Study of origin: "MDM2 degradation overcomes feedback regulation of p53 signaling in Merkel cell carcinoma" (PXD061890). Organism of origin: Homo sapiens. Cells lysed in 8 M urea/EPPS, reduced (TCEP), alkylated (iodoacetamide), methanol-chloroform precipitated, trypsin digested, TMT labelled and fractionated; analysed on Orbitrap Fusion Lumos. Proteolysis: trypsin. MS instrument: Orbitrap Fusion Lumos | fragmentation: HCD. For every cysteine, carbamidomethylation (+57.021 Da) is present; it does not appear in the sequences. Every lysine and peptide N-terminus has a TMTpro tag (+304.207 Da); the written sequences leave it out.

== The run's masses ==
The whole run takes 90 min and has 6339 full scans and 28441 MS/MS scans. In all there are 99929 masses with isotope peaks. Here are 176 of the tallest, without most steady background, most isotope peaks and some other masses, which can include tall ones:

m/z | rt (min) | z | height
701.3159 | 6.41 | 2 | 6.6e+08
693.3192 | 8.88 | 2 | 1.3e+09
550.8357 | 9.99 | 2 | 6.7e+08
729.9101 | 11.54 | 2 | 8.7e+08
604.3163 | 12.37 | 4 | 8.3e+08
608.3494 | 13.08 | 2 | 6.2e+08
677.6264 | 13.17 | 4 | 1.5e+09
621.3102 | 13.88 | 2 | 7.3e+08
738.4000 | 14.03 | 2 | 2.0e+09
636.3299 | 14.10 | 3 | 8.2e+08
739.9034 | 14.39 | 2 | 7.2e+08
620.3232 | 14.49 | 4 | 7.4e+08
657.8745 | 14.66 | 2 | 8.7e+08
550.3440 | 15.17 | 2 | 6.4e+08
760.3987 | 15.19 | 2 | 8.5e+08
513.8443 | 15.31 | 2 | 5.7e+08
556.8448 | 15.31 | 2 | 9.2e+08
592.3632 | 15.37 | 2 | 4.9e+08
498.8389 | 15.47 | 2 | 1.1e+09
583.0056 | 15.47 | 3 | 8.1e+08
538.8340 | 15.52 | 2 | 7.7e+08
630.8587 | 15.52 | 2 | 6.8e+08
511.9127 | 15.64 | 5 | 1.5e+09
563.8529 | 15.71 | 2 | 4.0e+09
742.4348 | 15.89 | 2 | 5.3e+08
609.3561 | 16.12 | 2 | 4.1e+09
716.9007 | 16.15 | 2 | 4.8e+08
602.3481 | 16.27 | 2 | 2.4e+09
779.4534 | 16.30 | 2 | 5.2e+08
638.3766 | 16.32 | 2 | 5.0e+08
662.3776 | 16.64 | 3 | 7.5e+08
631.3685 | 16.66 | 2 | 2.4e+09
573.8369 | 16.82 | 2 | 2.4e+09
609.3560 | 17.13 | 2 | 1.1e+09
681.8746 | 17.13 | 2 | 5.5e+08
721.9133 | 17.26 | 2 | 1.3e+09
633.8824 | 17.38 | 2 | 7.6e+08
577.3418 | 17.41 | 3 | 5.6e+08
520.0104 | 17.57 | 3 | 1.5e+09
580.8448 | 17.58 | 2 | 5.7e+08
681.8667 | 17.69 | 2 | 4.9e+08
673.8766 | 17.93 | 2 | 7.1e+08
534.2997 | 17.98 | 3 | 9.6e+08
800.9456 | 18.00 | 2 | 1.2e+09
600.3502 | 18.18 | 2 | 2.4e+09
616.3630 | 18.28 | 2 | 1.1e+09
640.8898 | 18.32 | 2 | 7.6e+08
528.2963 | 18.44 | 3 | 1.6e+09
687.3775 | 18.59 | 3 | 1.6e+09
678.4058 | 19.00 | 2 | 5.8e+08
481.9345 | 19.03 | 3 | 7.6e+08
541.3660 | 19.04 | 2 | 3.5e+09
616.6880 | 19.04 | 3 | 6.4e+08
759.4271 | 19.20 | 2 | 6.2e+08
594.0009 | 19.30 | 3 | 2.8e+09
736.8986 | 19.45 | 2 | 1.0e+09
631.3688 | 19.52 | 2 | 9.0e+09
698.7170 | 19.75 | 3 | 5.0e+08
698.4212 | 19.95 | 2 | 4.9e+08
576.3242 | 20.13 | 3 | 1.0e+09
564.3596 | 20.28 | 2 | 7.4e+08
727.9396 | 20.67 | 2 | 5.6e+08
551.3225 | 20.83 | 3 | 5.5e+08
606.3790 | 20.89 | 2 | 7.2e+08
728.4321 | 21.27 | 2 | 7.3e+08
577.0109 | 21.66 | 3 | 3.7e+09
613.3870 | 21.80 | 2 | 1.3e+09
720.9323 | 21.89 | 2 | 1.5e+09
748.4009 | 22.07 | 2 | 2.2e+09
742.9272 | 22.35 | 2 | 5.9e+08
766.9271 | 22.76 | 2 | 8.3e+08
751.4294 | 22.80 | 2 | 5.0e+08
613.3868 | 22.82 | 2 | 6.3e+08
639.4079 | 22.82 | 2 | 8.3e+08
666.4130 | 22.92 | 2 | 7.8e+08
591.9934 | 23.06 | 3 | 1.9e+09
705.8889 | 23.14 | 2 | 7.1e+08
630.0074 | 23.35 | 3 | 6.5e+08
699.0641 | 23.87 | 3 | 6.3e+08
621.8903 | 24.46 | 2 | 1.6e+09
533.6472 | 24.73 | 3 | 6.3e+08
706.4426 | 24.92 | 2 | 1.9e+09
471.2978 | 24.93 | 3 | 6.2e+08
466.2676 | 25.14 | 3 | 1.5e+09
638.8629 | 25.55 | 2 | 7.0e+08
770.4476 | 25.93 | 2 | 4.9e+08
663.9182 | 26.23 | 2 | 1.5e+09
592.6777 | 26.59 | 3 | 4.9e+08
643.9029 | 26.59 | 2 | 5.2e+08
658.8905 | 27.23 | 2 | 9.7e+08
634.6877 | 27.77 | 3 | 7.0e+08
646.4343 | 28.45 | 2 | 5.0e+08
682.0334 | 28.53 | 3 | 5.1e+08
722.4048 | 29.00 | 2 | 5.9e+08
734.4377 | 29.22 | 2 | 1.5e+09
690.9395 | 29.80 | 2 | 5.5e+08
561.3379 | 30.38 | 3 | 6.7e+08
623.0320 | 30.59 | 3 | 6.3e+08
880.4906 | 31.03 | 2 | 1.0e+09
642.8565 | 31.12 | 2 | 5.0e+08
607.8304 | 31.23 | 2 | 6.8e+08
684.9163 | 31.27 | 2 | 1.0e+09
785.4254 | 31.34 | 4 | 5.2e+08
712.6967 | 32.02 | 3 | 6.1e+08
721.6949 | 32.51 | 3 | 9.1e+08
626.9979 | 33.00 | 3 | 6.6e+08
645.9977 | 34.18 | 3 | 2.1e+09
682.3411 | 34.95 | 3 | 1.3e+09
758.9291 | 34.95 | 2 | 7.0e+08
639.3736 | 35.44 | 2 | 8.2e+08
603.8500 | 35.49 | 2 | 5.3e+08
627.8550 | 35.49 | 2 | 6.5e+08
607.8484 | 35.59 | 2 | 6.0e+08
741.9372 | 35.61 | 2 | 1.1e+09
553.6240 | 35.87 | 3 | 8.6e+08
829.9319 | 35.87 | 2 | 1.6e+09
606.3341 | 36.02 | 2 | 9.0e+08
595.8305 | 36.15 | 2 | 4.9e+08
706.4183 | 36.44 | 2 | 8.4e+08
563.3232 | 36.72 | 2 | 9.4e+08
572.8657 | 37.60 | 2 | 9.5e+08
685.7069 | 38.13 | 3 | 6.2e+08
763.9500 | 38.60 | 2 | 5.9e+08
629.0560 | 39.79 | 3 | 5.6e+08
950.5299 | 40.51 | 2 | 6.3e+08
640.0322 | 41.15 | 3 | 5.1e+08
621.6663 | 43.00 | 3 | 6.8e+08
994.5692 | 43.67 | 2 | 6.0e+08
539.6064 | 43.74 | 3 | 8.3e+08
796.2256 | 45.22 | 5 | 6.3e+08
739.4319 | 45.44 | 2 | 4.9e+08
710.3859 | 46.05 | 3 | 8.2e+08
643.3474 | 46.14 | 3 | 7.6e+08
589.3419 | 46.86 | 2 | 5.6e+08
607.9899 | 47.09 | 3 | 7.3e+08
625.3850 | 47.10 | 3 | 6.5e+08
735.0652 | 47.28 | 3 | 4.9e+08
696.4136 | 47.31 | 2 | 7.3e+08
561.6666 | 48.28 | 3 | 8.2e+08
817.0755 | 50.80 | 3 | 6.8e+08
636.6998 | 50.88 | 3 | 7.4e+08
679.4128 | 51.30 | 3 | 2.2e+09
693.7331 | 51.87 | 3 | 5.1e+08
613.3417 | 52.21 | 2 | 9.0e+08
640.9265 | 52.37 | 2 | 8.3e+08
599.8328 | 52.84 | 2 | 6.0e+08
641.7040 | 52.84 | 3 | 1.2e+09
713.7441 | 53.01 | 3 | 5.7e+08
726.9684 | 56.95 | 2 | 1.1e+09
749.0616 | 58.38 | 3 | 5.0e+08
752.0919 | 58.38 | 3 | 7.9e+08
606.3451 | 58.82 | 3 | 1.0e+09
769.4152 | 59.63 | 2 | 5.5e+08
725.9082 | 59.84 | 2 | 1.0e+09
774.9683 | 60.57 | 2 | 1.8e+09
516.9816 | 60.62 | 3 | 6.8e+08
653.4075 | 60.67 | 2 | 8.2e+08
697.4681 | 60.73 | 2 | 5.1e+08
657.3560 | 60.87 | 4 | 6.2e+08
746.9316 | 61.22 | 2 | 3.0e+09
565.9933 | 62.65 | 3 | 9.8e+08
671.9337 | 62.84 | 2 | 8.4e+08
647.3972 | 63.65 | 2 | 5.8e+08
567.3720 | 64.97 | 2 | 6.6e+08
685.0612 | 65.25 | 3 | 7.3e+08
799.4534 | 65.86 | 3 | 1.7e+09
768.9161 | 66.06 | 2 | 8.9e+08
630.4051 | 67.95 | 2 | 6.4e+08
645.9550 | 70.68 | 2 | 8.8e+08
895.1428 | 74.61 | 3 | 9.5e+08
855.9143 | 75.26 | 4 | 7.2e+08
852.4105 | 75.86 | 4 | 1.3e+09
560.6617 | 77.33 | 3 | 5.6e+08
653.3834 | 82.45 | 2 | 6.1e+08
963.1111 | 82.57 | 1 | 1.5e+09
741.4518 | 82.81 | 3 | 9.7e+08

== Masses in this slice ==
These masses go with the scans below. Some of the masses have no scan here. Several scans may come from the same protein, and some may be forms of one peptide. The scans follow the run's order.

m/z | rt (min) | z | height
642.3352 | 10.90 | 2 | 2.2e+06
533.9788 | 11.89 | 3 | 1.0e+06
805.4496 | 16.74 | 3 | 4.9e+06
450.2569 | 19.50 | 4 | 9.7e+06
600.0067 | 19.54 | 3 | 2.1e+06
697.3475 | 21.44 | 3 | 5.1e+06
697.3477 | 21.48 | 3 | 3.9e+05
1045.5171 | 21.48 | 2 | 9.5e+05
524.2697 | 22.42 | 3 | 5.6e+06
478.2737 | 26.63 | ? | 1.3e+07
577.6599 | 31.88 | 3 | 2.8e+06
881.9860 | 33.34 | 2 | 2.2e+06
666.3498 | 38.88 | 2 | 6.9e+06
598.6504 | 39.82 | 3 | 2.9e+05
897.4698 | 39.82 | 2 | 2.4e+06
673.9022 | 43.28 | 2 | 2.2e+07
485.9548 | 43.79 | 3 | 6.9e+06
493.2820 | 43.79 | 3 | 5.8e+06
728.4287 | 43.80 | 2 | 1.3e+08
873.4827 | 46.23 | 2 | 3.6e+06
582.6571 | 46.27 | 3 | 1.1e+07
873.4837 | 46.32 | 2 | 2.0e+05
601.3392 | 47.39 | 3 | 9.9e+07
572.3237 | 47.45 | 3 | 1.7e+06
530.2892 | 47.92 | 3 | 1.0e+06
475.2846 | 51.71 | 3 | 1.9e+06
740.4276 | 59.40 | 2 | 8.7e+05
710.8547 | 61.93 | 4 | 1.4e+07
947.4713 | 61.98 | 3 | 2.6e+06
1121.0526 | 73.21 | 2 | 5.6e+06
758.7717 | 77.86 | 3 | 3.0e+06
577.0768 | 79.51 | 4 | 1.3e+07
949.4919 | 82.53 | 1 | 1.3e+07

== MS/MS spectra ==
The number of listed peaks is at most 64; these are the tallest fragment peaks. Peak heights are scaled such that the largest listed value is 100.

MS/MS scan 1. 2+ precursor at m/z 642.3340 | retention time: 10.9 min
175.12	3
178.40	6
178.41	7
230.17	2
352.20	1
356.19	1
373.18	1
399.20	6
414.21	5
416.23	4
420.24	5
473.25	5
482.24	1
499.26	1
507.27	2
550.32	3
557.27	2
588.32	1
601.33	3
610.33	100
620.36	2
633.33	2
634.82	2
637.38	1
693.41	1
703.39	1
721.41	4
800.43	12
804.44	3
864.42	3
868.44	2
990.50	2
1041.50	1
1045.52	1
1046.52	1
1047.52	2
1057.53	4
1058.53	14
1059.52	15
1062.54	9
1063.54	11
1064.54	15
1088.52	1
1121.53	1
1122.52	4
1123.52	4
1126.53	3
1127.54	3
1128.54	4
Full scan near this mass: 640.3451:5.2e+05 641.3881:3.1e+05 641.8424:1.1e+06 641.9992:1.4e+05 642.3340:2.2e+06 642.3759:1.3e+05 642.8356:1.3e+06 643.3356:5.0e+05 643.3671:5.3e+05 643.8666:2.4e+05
Best hit: DSLTM[Oxidation]PGSR
Posterior probability: 90%
From: Serine/threonine-protein kinase MARK2 (MARK2, Q7KZI7)
Annotation: 610.33 [precursor-CH4SO^2]; 800.43 [y8-CH4SO]; 399.20 [y4-NH3]; 420.24 [b1]; 721.41 [b4]; 416.23 [y4]; 175.12 [y1]; 804.44 [b5-CH4SO]; 864.42 [y8]; 620.36 [b3]; 868.44 [b5]; 507.27 [b2]; 633.33 [precursor-H2O^2]; 703.39 [b4-H2O]; 499.26 [y5-CH4SO]; 693.41 [a4]

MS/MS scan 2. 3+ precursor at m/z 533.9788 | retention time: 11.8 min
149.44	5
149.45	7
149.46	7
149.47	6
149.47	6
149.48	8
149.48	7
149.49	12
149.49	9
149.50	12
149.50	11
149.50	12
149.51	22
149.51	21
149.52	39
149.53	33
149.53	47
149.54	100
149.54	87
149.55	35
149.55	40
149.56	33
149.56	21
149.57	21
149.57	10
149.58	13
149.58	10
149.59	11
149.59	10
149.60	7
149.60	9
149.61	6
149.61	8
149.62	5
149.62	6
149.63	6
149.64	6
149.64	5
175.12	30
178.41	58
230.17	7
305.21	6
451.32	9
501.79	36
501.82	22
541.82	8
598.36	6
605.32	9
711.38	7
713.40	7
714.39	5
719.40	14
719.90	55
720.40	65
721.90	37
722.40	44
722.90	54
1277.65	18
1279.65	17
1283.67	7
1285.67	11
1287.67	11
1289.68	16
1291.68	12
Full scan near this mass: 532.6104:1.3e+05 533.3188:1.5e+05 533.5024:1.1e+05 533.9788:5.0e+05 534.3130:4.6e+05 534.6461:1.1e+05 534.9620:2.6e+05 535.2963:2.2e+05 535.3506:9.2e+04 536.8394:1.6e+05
Best hit: KEESLTER
Posterior probability: 90%
From: Probable ATP-dependent RNA helicase DDX52 (DDX52, Q9Y2R4)
Annotation: 175.12 [y1]; 605.32 [y5]; 541.82 [b4^2]; 713.40 [b7^2]; 305.21 [whole tag]; 598.36 [b5^2]

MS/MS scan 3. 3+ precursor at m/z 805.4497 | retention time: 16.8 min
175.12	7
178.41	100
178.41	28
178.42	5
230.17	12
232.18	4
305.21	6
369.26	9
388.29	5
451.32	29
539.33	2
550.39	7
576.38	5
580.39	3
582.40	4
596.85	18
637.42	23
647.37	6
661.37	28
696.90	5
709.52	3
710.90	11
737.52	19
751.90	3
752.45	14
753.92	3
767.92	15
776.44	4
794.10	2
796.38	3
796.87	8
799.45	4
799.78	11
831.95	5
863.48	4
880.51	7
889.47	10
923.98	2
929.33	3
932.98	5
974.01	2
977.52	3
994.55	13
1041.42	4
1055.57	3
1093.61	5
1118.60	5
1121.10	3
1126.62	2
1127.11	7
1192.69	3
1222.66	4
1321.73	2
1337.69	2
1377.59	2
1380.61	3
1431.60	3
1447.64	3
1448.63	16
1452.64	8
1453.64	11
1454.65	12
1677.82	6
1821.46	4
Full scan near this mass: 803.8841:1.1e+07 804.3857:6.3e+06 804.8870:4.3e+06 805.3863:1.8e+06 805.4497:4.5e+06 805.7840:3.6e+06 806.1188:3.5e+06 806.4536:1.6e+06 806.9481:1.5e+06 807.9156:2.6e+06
Best hit: KPNEDEVNQDSVK
Posterior probability: 99%
From: Uncharacterized protein KIAA1143 (KIAA1143, Q96AT1)
Annotation: 451.32 [y1]; 661.37 [b6^2]; 637.42 [y3]; 737.52 [b1]; 596.85 [b5^2]; 767.92 [b8^2]; 752.45 [y4]; 994.55 [y6]; 710.90 [b7^2]; 799.78 [precursor-NH3^3]; 889.47 [b10^2]; 369.26 [b1^2]; 550.39 [y2]; 880.51 [y5]; 1677.82 [y12]; 305.21 [whole tag]; 932.98 [b11^2]; 1093.61 [y7]; 831.95 [b9^2]; 863.48 [y5-NH3]; 799.45 [precursor-H2O^3]; 1222.66 [y8]; 1192.69 [b5]; 709.52 [a1]; 977.52 [y6-NH3]; 539.33 [b4^2]; 923.98 [b11-H2O^2]; 974.01 [b12-NH3^2]; 1321.73 [b6]; 1337.69 [y9]

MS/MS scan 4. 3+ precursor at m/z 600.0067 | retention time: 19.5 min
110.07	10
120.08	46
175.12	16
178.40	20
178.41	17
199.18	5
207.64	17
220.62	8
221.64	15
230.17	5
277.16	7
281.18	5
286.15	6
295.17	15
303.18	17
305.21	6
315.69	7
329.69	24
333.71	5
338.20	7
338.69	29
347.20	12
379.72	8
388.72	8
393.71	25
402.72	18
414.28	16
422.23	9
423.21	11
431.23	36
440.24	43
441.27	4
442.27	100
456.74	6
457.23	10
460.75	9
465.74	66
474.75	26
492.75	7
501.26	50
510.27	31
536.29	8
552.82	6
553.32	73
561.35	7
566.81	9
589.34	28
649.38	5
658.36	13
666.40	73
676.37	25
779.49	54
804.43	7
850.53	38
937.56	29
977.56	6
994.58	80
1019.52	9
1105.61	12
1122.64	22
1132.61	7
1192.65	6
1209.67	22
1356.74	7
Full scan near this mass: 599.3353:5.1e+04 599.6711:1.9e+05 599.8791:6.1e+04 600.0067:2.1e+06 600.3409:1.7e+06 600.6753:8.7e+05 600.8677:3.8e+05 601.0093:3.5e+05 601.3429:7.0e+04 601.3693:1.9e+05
Best hit: HFSQGSALILHQR
Posterior probability: 99%
From: Zinc finger protein 24 (ZNF24, P17028)
Annotation: 442.27 [b1]; 994.58 [y9]; 666.40 [y5]; 553.32 [y4]; 465.74 [b6-H2O^2]; 779.49 [y6]; 501.26 [b7-H2O^2]; 120.08 [immonium F]; 440.24 [y3]; 850.53 [y7]; 431.23 [b5^2]; 510.27 [b7^2]; 338.69 [b3^2]; 937.56 [y8]; 589.34 [b2]; 474.75 [b6^2]; 676.37 [b3]; 393.71 [b4-H2O^2]; 329.69 [b3-H2O^2]; 1122.64 [y10]; 1209.67 [y11]; 402.72 [b4^2]; 303.18 [y2]; 175.12 [y1]; 414.28 [a1]; 221.64 [b1^2]; 295.17 [b2^2]; 658.36 [b3-H2O]; 1105.61 [y10-NH3]; 423.21 [y3-NH3]; 110.07 [immonium H]; 566.81 [b8^2]; 1019.52 [b7]; 422.23 [b5-H2O^2]; 220.62 [y3^2]; 536.29 [y4-NH3]; 561.35 [a2]; 1356.74 [y12]; 1132.61 [b8]; 277.16 [y4^2]; 804.43 [b4]; 552.82 [y10-H2O^2]; 1192.65 [y11-NH3]; 977.56 [y9-NH3]; 305.21 [whole tag]; 286.15 [y2-NH3]; 649.38 [y5-NH3]; 333.71 [y5^2]

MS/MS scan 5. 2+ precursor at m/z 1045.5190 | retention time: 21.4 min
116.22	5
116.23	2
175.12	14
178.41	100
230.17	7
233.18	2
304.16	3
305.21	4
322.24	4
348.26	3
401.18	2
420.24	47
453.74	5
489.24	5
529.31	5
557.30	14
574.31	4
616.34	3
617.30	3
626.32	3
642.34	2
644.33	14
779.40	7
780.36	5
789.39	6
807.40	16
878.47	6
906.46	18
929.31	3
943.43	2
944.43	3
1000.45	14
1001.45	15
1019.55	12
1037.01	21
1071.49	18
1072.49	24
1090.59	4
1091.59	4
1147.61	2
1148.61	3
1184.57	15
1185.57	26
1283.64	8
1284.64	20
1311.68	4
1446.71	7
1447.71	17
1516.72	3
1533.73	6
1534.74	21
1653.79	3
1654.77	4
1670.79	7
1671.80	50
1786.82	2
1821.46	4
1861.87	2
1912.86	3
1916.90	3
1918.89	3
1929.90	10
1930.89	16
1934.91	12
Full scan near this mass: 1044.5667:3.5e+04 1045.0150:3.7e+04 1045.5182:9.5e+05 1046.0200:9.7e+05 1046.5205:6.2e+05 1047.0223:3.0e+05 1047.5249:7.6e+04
Best hit: DHSYVIAGYYQANER
Posterior probability: 99%
From: ER membrane protein complex subunit 8 (EMC8, O43402)
Annotation: 420.24 [b1]; 906.46 [b5]; 1071.49 [y9]; 807.40 [b4]; 1184.57 [y10]; 1001.45 [y8 13C]; 557.30 [b2]; 644.33 [b3]; 175.12 [y1]; 1000.45 [y8]; 1019.55 [b6]; 1283.64 [y11]; 1446.71 [y12]; 1670.79 [y14]; 779.40 [a4]; 878.47 [a5]; 1533.73 [y13]; 789.39 [b4-H2O]; 489.24 [y4]; 529.31 [a2]; 780.36 [y6]; 1091.59 [b7 13C]; 1090.59 [b7]; 574.31 [b8^2]; 305.21 [whole tag]; 616.34 [a3]; 617.30 [y5]; 1516.72 [y13-NH3]; 304.16 [y2]; 626.32 [b3-H2O]; 401.18 [y3-NH3]; 943.43 [y7]; 1147.61 [b8]

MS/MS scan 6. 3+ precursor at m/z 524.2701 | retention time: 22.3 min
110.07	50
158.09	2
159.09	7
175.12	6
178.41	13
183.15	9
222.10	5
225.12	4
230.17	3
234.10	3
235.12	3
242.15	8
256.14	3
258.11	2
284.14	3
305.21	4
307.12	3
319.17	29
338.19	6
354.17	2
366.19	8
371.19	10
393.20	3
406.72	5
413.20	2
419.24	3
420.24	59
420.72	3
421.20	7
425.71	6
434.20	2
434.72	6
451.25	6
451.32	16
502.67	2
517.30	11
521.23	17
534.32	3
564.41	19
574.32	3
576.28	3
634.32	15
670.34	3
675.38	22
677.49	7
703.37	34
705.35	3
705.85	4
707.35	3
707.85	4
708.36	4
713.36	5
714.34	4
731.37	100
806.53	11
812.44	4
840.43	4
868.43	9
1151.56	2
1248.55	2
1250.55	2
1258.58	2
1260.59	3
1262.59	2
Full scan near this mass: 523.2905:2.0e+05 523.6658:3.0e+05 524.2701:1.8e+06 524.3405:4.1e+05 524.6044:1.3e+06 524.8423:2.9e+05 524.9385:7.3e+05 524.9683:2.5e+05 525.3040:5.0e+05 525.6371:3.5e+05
Best hit: DPWHPLSDGSR
Posterior probability: 99%
From: Chronophin (PDXP, Q96GD0)
Annotation: 731.37 [y7]; 420.24 [b1]; 110.07 [immonium H]; 703.37 [b3]; 319.17 [y3]; 675.38 [a3]; 521.23 [y5]; 634.32 [y6]; 517.30 [b2]; 868.43 [y8]; 366.19 [y7^2]; 159.09 [immonium W]; 421.20 [PWH internal]; 425.71 [y8-H2O^2]; 434.72 [y8^2]; 175.12 [y1]; 713.36 [y7-H2O]; 305.21 [whole tag]; 812.44 [a4]; 714.34 [y7-NH3]; 840.43 [b4]; 284.14 [PW internal]; 576.28 [y10^2]; 256.14 [PW-CO internal]; 420.72 [b4^2]; 235.12 [HP internal]; 1151.56 [y10]; 413.20 [PLSD internal]; 434.20 [y4]; 158.09 [y1-NH3]

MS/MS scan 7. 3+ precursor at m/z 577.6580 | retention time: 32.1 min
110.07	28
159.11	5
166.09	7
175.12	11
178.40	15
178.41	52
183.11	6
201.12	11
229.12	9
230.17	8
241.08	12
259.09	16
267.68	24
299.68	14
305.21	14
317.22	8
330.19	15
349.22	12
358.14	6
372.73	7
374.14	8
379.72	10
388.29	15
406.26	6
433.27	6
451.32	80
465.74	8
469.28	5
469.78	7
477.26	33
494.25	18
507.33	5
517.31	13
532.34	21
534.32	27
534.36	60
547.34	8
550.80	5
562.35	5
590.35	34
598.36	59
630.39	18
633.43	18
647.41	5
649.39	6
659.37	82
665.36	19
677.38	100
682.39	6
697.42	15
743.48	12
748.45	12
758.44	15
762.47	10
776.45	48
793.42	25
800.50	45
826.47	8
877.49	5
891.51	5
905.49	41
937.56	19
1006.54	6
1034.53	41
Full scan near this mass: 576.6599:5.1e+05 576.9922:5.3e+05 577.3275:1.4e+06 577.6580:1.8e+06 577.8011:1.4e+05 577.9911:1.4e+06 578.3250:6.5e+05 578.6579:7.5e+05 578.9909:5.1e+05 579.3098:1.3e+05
Best hit: GDLSVEEVM[Oxidation]K
Posterior probability: 90%
From: Uncharacterized protein KIAA1143 (KIAA1143, Q96AT1)
Annotation: 677.38 [b4]; 659.37 [b4-H2O]; 451.32 [y1]; 534.36 [y2-CH4SO]; 598.36 [y2]; 776.45 [b5]; 1034.53 [b7]; 905.49 [b6]; 590.35 [b3]; 477.26 [b2]; 267.68 [y2-CH4SO^2]; 633.43 [y3-CH4SO]; 259.09 [EE internal]; 758.44 [b5-H2O]; 697.42 [y3]; 305.21 [whole tag]; 299.68 [y2^2]; 241.08 [EE-H2O internal]; 748.45 [a5]; 349.22 [y3^2]; 201.12 [LS internal]; 762.47 [y4-CH4SO]; 229.12 [DL internal]; 317.22 [y3-CH4SO^2]; 826.47 [y4]; 649.39 [a4]; 183.11 [LS-H2O internal]; 1006.54 [a7]; 877.49 [a6]; 562.35 [a3]; 891.51 [y5-CH4SO]
Probably mixed in: TQMQHGLISIAAR, charge 3, m/z 577.33; its peaks: 175.12 [y1]; 517.31 [y5]; 534.32 [b2]; 630.39 [y6]; 665.36 [b3]; 743.48 [y7]; 793.42 [b4]; 800.50 [y8]; 937.56 [y9]

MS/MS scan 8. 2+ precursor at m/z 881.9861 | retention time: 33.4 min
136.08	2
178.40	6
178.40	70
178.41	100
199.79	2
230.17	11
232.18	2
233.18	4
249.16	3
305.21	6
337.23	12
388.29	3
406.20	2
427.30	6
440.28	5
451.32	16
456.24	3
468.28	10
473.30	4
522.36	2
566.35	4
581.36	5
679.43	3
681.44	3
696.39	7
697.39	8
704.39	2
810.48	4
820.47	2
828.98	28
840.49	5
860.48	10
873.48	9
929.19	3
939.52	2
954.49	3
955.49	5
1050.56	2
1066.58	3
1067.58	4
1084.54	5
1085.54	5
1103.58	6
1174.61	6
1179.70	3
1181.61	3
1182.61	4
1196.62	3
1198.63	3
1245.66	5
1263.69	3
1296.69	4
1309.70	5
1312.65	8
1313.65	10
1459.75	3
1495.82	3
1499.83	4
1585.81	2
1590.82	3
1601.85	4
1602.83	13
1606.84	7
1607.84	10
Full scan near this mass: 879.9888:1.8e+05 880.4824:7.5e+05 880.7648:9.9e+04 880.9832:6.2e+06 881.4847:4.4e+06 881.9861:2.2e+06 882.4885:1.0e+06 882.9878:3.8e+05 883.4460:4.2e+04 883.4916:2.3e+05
Best hit: unknown

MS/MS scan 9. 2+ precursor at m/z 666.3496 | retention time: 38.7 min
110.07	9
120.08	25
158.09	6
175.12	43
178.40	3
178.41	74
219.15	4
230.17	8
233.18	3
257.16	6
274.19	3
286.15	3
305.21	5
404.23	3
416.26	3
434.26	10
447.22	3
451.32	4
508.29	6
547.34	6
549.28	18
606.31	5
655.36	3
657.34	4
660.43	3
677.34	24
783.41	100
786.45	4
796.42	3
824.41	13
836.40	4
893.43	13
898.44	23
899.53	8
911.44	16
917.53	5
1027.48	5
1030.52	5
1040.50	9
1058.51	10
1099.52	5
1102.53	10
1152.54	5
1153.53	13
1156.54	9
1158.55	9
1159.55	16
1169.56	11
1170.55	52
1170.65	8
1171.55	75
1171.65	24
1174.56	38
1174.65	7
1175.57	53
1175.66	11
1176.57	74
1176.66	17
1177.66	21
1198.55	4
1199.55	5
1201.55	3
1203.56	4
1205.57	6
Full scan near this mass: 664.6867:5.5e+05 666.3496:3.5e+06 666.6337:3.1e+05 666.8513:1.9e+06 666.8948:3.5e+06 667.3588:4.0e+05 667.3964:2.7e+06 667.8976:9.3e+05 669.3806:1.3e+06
Best hit: EDGAFSFVR
Posterior probability: 99%
From: Sorting nexin-17 (SNX17, Q15036)
Annotation: 783.41 [y7]; 175.12 [y1]; 120.08 [immonium F]; 677.34 [b4]; 898.44 [y8]; 549.28 [b2]; 911.44 [b6]; 893.43 [b6-H2O]; 824.41 [b5]; 1058.51 [b7]; 434.26 [b1]; 1040.50 [b7-H2O]; 257.16 [y2-NH3]; 158.09 [y1-NH3]; 508.29 [y4]; 305.21 [whole tag]; 606.31 [b3]; 1030.52 [a7]; 657.34 [precursor-H2O^2]; 274.19 [y2]; 796.42 [a5]; 655.36 [y5]; 404.23 [y3-NH3]
Probably mixed in: EILQEIQR, charge 2, m/z 666.89; its peaks: 416.26 [y3]; 547.34 [b2]; 660.43 [b3]; 786.45 [y6]; 899.53 [y7]; 917.53 [b5]

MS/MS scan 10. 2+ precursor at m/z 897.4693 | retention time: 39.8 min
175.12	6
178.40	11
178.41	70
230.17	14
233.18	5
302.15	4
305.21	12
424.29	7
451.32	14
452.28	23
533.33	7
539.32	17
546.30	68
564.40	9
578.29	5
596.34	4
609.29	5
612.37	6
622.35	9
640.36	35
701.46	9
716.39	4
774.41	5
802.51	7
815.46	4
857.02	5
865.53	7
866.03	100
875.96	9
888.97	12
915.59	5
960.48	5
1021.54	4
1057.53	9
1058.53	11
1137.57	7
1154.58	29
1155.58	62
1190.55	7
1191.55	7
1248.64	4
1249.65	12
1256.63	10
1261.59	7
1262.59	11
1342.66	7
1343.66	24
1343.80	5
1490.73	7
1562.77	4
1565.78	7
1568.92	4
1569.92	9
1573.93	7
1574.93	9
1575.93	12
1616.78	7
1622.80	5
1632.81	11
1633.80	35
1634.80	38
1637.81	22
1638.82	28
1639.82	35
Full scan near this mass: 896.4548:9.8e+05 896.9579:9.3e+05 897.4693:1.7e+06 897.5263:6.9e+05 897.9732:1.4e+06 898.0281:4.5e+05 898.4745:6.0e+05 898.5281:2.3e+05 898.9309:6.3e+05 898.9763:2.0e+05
Best hit: FSTPPGELDGGISGR
Posterior probability: 99%
From: BCL11 transcription factor A (BCL11A, Q9H165)
Annotation: 546.30 [y6]; 640.36 [b3]; 1154.58 [y12]; 452.28 [b1]; 539.32 [b2]; 305.21 [whole tag]; 1058.53 [y11 13C]; 622.35 [b3-H2O]; 1057.53 [y11]; 424.29 [a1]; 1342.66 [y14]; 175.12 [y1]; 612.37 [a3]; 774.41 [y8]; 609.29 [PPGELD internal]; 960.48 [y10]; 302.15 [y3-NH3]; 1248.64 [b9]

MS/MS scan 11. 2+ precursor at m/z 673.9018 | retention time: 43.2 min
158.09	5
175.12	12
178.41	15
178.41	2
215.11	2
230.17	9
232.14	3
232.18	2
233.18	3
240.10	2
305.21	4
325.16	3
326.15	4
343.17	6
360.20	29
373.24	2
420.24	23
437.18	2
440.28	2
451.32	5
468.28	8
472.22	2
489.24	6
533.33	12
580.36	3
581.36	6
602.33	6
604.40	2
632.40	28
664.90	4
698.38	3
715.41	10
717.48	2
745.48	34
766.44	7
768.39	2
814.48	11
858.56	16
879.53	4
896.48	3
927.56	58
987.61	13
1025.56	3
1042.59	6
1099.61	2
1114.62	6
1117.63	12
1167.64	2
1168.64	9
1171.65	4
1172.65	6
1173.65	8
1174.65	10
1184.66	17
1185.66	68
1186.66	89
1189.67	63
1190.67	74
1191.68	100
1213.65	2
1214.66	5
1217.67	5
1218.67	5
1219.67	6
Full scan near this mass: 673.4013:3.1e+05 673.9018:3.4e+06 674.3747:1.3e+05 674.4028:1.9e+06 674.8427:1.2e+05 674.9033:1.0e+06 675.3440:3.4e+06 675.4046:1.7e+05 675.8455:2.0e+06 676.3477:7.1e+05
Best hit: DIVLLEQGR
Posterior probability: 99%
From: Pyruvate dehydrogenase phosphatase regulatory subunit, mitochondrial (PDPR, Q8NCN5)
Annotation: 927.56 [y8]; 745.48 [b4]; 360.20 [y3]; 632.40 [b3]; 420.24 [b1]; 858.56 [b5]; 987.61 [b6]; 533.33 [b2]; 175.12 [y1]; 814.48 [y7]; 715.41 [y6]; 602.33 [y5]; 343.17 [y3-NH3]; 489.24 [y4]; 158.09 [y1-NH3]; 305.21 [whole tag]; 664.90 [precursor-H2O^2]; 232.14 [y2]; 698.38 [y6-NH3]; 604.40 [a3]; 215.11 [y2-NH3]; 472.22 [y4-NH3]; 717.48 [a4]

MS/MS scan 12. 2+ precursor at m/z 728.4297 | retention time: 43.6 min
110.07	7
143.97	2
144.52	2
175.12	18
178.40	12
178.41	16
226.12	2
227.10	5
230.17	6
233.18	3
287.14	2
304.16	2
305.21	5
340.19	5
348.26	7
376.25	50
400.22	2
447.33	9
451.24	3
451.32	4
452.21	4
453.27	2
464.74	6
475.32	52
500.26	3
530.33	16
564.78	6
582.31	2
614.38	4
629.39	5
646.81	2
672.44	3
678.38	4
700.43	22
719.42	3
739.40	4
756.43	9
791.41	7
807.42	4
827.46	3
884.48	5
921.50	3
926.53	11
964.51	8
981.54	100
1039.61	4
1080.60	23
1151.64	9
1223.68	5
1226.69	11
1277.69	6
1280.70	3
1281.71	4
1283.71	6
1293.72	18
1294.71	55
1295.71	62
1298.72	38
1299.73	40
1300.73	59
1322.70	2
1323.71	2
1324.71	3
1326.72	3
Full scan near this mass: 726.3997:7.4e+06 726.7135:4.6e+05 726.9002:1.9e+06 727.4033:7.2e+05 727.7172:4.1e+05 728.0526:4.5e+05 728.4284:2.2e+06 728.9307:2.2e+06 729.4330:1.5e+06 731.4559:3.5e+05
Best hit: AVPGAPELLER
Posterior probability: 99%
From: Chronophin (PDXP, Q96GD0)
Annotation: 981.54 [y9]; 475.32 [b2]; 376.25 [b1]; 1080.60 [y10]; 700.43 [b5]; 175.12 [y1]; 530.33 [y4]; 926.53 [b7]; 447.33 [a2]; 756.43 [y6]; 964.51 [y9-NH3]; 348.26 [a1]; 305.21 [whole tag]; 227.10 [PE internal]; 884.48 [y8]; 629.39 [b4]; 340.19 [PEL internal]; 452.21 [PGAPE internal]; 739.40 [y6-NH3]; 1039.61 [b8]; 827.46 [y7]; 672.44 [a5]; 719.42 [precursor-H2O^2]; 304.16 [y2]; 287.14 [y2-NH3]; 453.27 [PELL internal]; 400.22 [y3-NH3]; 582.31 [PELLE internal]; 226.12 [PGA internal]

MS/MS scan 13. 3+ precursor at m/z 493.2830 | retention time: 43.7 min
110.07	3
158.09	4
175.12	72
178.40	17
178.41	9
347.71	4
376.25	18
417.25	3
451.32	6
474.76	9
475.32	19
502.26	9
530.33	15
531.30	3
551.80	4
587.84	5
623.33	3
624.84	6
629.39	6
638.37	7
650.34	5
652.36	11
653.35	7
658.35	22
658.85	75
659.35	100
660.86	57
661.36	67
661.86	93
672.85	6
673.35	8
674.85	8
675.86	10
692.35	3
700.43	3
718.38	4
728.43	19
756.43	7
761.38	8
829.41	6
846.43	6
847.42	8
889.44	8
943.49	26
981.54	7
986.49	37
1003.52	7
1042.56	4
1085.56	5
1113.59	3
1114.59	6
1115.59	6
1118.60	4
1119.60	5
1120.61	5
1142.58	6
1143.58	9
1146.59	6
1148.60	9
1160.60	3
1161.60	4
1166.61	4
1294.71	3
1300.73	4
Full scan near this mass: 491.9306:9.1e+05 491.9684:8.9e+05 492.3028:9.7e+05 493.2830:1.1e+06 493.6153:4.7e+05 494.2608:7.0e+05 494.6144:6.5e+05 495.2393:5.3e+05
Compared with scan 12, the neutral mass is about 21.98 Da heavier. The peaks in common include that scan's b1, b2, b4, b5, y1 and y4. Moved by the same mass: that scan's y9 to 1003.52.
Best hit: AVPGAPELLER plus a sodium ion in place of a proton (+21.982 Da), site not determined
Posterior probability: 90%
From: Chronophin (PDXP, Q96GD0)
Annotation: 175.12 [y1]; 986.49 [y9-NH3]; 475.32 [b2]; 376.25 [b1]; 530.33 [y4]; 502.26 [y9^2]; 761.38 [y6-NH3]; 889.44 [y8-NH3]; 1003.52 [y9]; 629.39 [b4]; 1085.56 [y10-NH3]; 158.09 [y1-NH3]; 551.80 [y10^2]; 700.43 [b5]; 417.25 [y3]

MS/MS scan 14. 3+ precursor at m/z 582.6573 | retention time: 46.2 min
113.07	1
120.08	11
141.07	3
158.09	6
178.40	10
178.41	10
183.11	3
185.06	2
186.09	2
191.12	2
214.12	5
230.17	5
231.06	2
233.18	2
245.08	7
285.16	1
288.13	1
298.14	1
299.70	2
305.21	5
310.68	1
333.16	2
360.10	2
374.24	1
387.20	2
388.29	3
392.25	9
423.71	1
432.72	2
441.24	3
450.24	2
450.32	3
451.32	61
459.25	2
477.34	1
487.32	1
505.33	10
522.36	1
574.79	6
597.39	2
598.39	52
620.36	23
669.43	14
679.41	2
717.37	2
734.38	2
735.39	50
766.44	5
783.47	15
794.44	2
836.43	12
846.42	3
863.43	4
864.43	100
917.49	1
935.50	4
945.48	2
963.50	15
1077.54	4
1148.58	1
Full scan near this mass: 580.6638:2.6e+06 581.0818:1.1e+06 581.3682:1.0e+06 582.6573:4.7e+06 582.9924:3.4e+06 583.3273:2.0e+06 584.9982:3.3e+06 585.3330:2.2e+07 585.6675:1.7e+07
Best hit: SLDDEVNAFK
Posterior probability: 99%
From: Septin-6 (SEPTIN6, Q14141)
Annotation: 864.43 [b5]; 451.32 [y1]; 598.39 [y2]; 735.39 [b4]; 620.36 [b3]; 783.47 [y4]; 963.50 [b6]; 669.43 [y3]; 836.43 [a5]; 120.08 [immonium F]; 505.33 [b2]; 392.25 [b1]; 245.08 [DE internal]; 158.09 [NA-CO internal]; 766.44 [y4-NH3]; 305.21 [whole tag]; 214.12 [VN internal]; 1077.54 [b7]; 935.50 [a6]; 846.42 [b5-H2O]; 299.70 [y2^2]; 186.09 [NA internal]; 717.37 [b4-H2O]; 231.06 [DD internal]; 945.48 [b6-H2O]; 333.16 [NAF internal]; 360.10 [DDE internal]; 1148.58 [b8]; 477.34 [a2]; 487.32 [b2-H2O]; 285.16 [VNA internal]

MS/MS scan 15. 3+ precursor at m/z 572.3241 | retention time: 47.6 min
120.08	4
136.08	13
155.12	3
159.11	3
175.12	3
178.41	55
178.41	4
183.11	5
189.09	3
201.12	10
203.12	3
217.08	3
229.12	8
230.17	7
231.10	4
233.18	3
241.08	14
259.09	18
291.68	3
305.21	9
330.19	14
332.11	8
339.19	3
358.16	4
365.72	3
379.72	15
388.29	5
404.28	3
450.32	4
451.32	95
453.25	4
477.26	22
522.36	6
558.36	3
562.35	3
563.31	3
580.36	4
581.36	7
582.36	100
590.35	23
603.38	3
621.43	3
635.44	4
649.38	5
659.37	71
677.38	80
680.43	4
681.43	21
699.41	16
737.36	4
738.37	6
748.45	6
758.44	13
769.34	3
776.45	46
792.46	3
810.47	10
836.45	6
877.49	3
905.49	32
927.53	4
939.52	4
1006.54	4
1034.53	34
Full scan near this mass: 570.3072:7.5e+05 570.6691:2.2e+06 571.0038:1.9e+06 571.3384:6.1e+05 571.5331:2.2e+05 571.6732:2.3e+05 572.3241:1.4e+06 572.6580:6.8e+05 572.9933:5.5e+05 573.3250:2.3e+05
Relative to scan 7, the neutral mass is about 16.00 Da lighter. Shared peaks include scan 7's b2, b3, b4, b5, b6, b7 and y1. Moved by the same mass, divided by the ion's charge: scan 7's y2 to 582.36, y2^2 to 291.68, y3 to 681.43, y4 to 810.47.
Best hit: GDLSVEEVMK
Posterior probability: 99%
From: Uncharacterized protein KIAA1143 (KIAA1143, Q96AT1)
Annotation: 582.36 [y2]; 451.32 [y1]; 677.38 [b4]; 659.37 [b4-H2O]; 776.45 [b5]; 1034.53 [b7]; 905.49 [b6]; 590.35 [b3]; 477.26 [b2]; 681.43 [y3]; 259.09 [EE internal]; 241.08 [EE-H2O internal]; 758.44 [b5-H2O]; 810.47 [y4]; 201.12 [LS internal]; 305.21 [whole tag]; 229.12 [DL internal]; 748.45 [a5]; 649.38 [a4]; 183.11 [LS-H2O internal]; 1006.54 [a7]; 939.52 [y5]; 231.10 [EE-CO internal]; 358.16 [VEE internal]; 792.46 [y4-H2O]; 291.68 [y2^2]; 562.35 [a3]; 877.49 [a6]

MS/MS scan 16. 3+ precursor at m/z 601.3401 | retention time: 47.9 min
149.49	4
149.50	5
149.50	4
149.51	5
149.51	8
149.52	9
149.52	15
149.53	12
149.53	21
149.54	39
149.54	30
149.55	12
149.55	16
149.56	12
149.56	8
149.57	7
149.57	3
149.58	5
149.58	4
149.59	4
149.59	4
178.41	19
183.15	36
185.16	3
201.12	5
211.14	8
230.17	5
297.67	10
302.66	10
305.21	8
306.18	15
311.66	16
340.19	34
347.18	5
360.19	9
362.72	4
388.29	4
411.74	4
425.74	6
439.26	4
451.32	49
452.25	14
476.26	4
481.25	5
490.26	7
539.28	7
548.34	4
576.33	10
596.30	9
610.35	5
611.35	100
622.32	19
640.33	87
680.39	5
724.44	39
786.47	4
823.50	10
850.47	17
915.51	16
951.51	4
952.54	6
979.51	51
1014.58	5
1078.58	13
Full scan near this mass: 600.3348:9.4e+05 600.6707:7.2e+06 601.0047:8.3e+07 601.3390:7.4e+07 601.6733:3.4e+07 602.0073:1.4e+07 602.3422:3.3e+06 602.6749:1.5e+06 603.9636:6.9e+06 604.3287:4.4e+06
Best hit: M[Oxidation]STPIEVLCK
Posterior probability: 99%
From: Casein kinase I isoform delta (CSNK1D, P48730) (or a close relative)
Annotation: 611.35 [y2]; 640.33 [b3]; 979.51 [b6]; 451.32 [y1]; 724.44 [y3]; 183.15 [PI-CO internal]; 340.19 [PIE internal]; 622.32 [b3-H2O]; 850.47 [b5]; 915.51 [b6-CH4SO]; 306.18 [y2^2]; 452.25 [b1]; 1078.58 [b7]; 297.67 [y2-NH3^2]; 576.33 [b3-CH4SO]; 823.50 [y4]; 211.14 [PI internal]; 305.21 [whole tag]; 539.28 [b2]; 952.54 [y5]; 1014.58 [b7-CH4SO]; 786.47 [b5-CH4SO]; 362.72 [y3^2]; 951.51 [a6]; 439.26 [PIEV internal]

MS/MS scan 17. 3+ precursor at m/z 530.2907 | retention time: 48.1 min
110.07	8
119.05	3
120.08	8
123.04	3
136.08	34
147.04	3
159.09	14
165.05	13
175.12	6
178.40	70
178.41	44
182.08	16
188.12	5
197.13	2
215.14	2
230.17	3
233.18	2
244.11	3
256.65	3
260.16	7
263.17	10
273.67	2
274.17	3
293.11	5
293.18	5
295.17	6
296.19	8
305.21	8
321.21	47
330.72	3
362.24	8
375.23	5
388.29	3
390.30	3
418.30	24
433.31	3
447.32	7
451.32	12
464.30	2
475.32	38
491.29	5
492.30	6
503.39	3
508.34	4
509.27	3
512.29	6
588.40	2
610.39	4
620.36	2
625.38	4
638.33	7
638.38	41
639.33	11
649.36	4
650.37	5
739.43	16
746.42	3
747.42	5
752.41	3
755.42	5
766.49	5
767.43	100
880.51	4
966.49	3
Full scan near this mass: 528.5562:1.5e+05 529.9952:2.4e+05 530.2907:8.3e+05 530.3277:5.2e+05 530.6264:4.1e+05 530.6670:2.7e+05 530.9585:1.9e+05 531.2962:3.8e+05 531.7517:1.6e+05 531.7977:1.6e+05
Best hit: WASWELHSLR
Posterior probability: 90%
From: Zinc finger protein 24 (ZNF24, P17028)
Annotation: 159.09 [immonium W]; 305.21 [whole tag]; 110.07 [immonium H]; 512.29 [y4]; 175.12 [y1]; 375.23 [y3]; 491.29 [b1]; 188.12 [y3^2]; 649.36 [b3]; 625.38 [y5]; 256.65 [y4^2]

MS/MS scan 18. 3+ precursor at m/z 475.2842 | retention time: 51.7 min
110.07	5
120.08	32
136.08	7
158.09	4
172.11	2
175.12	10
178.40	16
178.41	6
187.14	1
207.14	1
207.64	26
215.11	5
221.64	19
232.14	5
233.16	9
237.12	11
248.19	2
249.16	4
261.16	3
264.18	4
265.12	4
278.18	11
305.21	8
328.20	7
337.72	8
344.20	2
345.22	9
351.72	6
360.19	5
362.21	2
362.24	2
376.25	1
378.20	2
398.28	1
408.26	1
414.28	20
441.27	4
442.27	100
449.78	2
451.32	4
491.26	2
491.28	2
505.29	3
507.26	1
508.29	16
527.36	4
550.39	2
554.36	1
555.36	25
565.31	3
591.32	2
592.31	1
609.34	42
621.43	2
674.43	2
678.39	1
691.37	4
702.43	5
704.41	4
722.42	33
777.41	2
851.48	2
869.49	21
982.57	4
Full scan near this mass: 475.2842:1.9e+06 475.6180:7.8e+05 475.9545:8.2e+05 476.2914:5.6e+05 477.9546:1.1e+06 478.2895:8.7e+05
Best hit: HLFLTYLGR
Posterior probability: 99%
From: Transcription termination factor 3, mitochondrial (MTERF3, Q96E29)
Annotation: 442.27 [b1]; 609.34 [y5]; 722.42 [y6]; 120.08 [immonium F]; 555.36 [b2]; 869.49 [y7]; 414.28 [a1]; 221.64 [b1^2]; 508.29 [y4]; 237.12 [TY-CO internal]; 278.18 [b2^2]; 175.12 [y1]; 345.22 [y3]; 233.16 [LF-CO internal]; 305.21 [whole tag]; 136.08 [immonium Y]; 328.20 [y3-NH3]; 351.72 [b3^2]; 110.07 [immonium H]; 232.14 [y2]; 360.19 [LTY-H2O internal]; 215.11 [y2-NH3]; 702.43 [b3]; 158.09 [y1-NH3]; 527.36 [a2]; 982.57 [y8]; 265.12 [TY internal]; 704.41 [y6-H2O]; 261.16 [LF internal]; 378.20 [LTY internal]; 851.48 [y7-H2O]; 674.43 [a3]; 449.78 [b5-H2O^2]; 591.32 [y5-H2O]; 344.20 [FLT-H2O internal]; 362.21 [FLT internal]; 491.26 [y4-NH3]; 408.26 [b4^2]; 592.31 [y5-NH3]

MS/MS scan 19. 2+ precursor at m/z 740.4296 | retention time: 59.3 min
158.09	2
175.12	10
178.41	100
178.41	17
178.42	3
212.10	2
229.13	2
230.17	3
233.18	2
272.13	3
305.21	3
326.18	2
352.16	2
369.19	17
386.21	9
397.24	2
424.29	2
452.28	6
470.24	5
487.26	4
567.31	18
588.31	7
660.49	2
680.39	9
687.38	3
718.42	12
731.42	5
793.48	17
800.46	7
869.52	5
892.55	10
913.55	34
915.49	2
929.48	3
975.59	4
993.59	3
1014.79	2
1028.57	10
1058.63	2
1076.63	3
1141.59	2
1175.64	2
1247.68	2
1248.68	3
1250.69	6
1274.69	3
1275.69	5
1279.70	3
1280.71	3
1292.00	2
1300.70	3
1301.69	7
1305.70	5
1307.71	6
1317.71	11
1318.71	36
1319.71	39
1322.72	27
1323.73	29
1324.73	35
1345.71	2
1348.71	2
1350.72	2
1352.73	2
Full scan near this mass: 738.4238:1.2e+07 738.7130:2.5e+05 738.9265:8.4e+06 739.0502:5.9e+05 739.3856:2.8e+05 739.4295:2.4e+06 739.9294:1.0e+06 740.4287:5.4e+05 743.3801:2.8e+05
Best hit: FDILVTTPNR
Posterior probability: 99%
From: Probable ATP-dependent RNA helicase DDX52 (DDX52, Q9Y2R4)
Annotation: 913.55 [y8]; 567.31 [b2]; 369.19 [y3-NH3]; 793.48 [b4]; 1028.57 [y9]; 892.55 [b5]; 175.12 [y1]; 680.39 [b3]; 386.21 [y3]; 588.31 [y5]; 800.46 [y7]; 452.28 [b1]; 731.42 [precursor-H2O^2]; 470.24 [y4-NH3]; 487.26 [y4]; 975.59 [b6-H2O]; 305.21 [whole tag]; 993.59 [b6]; 272.13 [y2-NH3]; 1076.63 [b7-H2O]; 687.38 [y6]; 424.29 [a1]; 158.09 [y1-NH3]

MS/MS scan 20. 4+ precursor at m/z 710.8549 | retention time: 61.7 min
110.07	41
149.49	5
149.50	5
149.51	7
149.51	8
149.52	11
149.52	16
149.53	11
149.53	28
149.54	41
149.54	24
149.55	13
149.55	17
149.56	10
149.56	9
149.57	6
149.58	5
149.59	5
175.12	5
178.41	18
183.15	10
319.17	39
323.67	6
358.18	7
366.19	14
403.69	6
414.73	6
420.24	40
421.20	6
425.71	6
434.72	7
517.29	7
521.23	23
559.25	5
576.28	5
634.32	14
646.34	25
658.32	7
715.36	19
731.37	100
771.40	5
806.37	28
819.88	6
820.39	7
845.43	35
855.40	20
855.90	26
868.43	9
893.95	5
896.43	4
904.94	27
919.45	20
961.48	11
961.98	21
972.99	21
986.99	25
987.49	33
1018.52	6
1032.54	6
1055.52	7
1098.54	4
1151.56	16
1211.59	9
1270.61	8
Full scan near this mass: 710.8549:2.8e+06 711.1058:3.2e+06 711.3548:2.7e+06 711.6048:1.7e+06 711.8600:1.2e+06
Against scan 6, this peptide measures about 1269.60 Da heavier. The peaks in common include that scan's y5, y6, y7, y7^2, y8, y8^2, y10 and y10^2. Moved by the same mass, divided by the ion's charge: that scan's b4^2 to 1055.52 (b15^2 here).
Best hit: DPECLLVATDRDPWHPLSDGSR
Posterior probability: 99%
From: Chronophin (PDXP, Q96GD0)
Annotation: 731.37 [y7]; 110.07 [immonium H]; 420.24 [b1]; 319.17 [y3]; 845.43 [b12^2]; 987.49 [b14^2 13C]; 806.37 [b4]; 904.94 [y16^2]; 855.90 [y15^2 13C]; 646.34 [b3]; 986.99 [b14^2]; 521.23 [y5]; 961.98 [y17^2 13C]; 855.40 [y15^2]; 919.45 [b5]; 1151.56 [y10]; 634.32 [y6]; 366.19 [y7^2]; 961.48 [y17^2]; 868.43 [y8]; 434.72 [y8^2]; 1055.52 [b15^2]; 517.29 [b2]; 820.39 [y14^2 13C]; 1032.54 [b6]; 425.71 [y8-H2O^2]; 421.20 [PWH internal]; 819.88 [y14^2]; 893.95 [b13^2]; 576.28 [y10^2]; 175.12 [y1]; 896.43 [y16-NH3^2]

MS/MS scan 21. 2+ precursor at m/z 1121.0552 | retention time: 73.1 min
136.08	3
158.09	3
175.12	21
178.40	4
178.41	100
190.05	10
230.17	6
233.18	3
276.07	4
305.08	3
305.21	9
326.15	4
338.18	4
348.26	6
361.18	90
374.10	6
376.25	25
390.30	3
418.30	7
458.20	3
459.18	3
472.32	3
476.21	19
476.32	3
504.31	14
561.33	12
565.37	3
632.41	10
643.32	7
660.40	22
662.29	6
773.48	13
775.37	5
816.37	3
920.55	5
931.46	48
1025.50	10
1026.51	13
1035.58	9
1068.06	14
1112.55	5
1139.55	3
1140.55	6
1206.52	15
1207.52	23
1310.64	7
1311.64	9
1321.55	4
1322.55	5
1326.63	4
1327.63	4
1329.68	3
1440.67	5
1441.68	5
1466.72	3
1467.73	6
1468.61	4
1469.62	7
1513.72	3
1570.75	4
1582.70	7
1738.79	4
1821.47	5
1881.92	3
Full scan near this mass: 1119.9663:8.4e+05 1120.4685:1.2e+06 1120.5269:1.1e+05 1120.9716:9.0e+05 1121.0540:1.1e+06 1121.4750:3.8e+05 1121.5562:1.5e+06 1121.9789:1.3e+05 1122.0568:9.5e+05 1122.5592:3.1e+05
Best hit: AQGVLFDCDGVLWN[Deamidated]GER
Posterior probability: 99%
From: Chronophin (PDXP, Q96GD0)
Annotation: 361.18 [y3]; 931.46 [y8]; 376.25 [b1]; 660.40 [b4]; 175.12 [y1]; 476.21 [y4]; 1206.52 [y10]; 504.31 [b2]; 773.48 [b5]; 561.33 [b3]; 632.41 [a4]; 1311.64 [b9 13C]; 305.21 [whole tag]; 1035.58 [b7]; 1310.64 [b9]; 348.26 [a1]; 662.29 [y5]; 920.55 [b6]; 1112.55 [precursor-NH3^2]; 775.37 [y6]; 1322.55 [y11 13C]; 1321.55 [y11]; 276.07 [DC internal]; 1468.61 [y12]; 459.18 [y4-NH3]; 158.09 [y1-NH3]; 458.20 [y4-H2O]; 1466.72 [b11]; 476.32 [a2]

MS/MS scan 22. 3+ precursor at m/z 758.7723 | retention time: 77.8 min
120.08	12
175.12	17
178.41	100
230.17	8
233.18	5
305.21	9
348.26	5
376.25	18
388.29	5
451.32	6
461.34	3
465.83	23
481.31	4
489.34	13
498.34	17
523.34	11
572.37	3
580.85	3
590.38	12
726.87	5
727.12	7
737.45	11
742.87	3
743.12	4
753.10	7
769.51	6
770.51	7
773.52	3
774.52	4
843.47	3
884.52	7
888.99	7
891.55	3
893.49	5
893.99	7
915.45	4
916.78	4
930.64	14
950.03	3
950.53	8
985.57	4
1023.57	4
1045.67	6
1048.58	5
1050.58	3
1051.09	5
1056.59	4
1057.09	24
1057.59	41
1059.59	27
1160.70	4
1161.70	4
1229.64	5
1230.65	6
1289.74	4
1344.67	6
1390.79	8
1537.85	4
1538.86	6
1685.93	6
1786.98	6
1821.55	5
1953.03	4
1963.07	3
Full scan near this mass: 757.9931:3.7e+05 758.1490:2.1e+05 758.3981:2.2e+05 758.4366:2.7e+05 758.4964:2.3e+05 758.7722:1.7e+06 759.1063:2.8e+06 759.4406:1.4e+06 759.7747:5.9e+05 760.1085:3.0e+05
Best hit: AITFFTEDDKPLLR
Posterior probability: 99%
From: Probable ATP-dependent RNA helicase DDX52 (DDX52, Q9Y2R4)
Annotation: 465.83 [y5^2]; 376.25 [b1]; 498.34 [y4]; 175.12 [y1]; 930.64 [y5]; 489.34 [b2]; 120.08 [immonium F]; 590.38 [b3]; 523.34 [y6^2]; 737.45 [b4]; 305.21 [whole tag]; 1390.79 [y9]; 884.52 [b5]; 753.10 [precursor-NH3^3]; 893.99 [y12^2 13C]; 888.99 [b10^2]; 1538.86 [y10 13C]; 1230.65 [b8 13C]; 1045.67 [y6]; 1344.67 [b9]; 348.26 [a1]; 1229.64 [b8]; 893.49 [y12^2]; 481.31 [y4-NH3]; 1537.85 [y10]; 1161.70 [y7 13C]; 1160.70 [y7]; 985.57 [b6]; 1289.74 [y8]; 572.37 [b3-H2O]; 950.03 [y13^2]; 461.34 [a2]; 580.85 [y7^2]

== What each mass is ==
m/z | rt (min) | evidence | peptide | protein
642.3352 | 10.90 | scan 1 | DSLTM[Oxidation]PGSR | MARK2
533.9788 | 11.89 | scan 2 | KEESLTER | DDX52
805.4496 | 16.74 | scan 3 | KPNEDEVNQDSVK | KIAA1143
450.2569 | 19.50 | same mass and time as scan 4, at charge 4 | HFSQGSALILHQR | ZNF24
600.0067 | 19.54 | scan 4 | HFSQGSALILHQR | ZNF24
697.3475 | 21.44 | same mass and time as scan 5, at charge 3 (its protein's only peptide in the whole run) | DHSYVIAGYYQANER | EMC8 (rests on one peptide)
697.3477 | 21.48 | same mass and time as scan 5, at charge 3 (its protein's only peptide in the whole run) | DHSYVIAGYYQANER | EMC8 (rests on one peptide)
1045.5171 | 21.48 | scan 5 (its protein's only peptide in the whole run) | DHSYVIAGYYQANER | EMC8 (rests on one peptide)
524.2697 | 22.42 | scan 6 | DPWHPLSDGSR | PDXP
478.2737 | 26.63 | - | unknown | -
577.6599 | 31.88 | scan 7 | GDLSVEEVM[Oxidation]K | KIAA1143
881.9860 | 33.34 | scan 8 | unknown | -
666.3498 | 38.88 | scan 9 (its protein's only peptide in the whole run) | EDGAFSFVR | SNX17 (rests on one peptide)
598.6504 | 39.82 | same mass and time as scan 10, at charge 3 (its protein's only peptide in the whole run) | FSTPPGELDGGISGR | BCL11A (rests on one peptide)
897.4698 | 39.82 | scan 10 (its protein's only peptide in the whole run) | FSTPPGELDGGISGR | BCL11A (rests on one peptide)
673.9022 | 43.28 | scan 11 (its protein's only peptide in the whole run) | DIVLLEQGR | PDPR (rests on one peptide)
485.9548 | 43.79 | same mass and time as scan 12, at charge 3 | AVPGAPELLER | PDXP
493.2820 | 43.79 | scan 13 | AVPGAPELLER with a sodium ion in place of a proton (+21.982 Da); the site is not settled | PDXP
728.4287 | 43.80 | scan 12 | AVPGAPELLER | PDXP
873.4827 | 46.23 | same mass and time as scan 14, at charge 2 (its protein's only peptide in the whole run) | SLDDEVNAFK | SEPTIN6 (rests on one peptide)
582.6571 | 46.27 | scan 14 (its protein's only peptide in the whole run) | SLDDEVNAFK | SEPTIN6 (rests on one peptide)
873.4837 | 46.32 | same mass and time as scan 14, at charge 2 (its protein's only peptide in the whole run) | SLDDEVNAFK | SEPTIN6 (rests on one peptide)
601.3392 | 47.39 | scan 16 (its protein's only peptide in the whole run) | M[Oxidation]STPIEVLCK | CSNK1D (or a close relative) (rests on one peptide)
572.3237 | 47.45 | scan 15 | GDLSVEEVMK | KIAA1143
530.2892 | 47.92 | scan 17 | WASWELHSLR | ZNF24
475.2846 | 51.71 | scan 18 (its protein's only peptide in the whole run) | HLFLTYLGR | MTERF3 (rests on one peptide)
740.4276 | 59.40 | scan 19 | FDILVTTPNR | DDX52
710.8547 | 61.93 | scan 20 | DPECLLVATDRDPWHPLSDGSR | PDXP
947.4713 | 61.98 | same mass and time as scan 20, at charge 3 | DPECLLVATDRDPWHPLSDGSR | PDXP
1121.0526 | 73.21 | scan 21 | AQGVLFDCDGVLWN[Deamidated]GER | PDXP
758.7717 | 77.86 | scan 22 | AITFFTEDDKPLLR | DDX52
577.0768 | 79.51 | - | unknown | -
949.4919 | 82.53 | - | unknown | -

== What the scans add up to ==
- Scans 2, 19 and 22: 3 peptides of Probable ATP-dependent RNA helicase DDX52 (DDX52, Q9Y2R4). These scans cover residues 74-81, 286-295 and 512-525 of its 599 residues.
- Scans 3, 7 and 15: 2 peptides of Uncharacterized protein KIAA1143 (KIAA1143, Q96AT1). These scans cover residues 65-74 and 120-132 of its 154 residues.
- Scans 4 and 17: 2 peptides of Zinc finger protein 24 (ZNF24, P17028). These scans cover residues 178-187 and 259-271 of its 368 residues.
- Scans 6, 12, 13, 20 and 21: 4 peptides of Chronophin (PDXP, Q96GD0). These scans cover residues 19-46 and 168-189 of its 296 residues.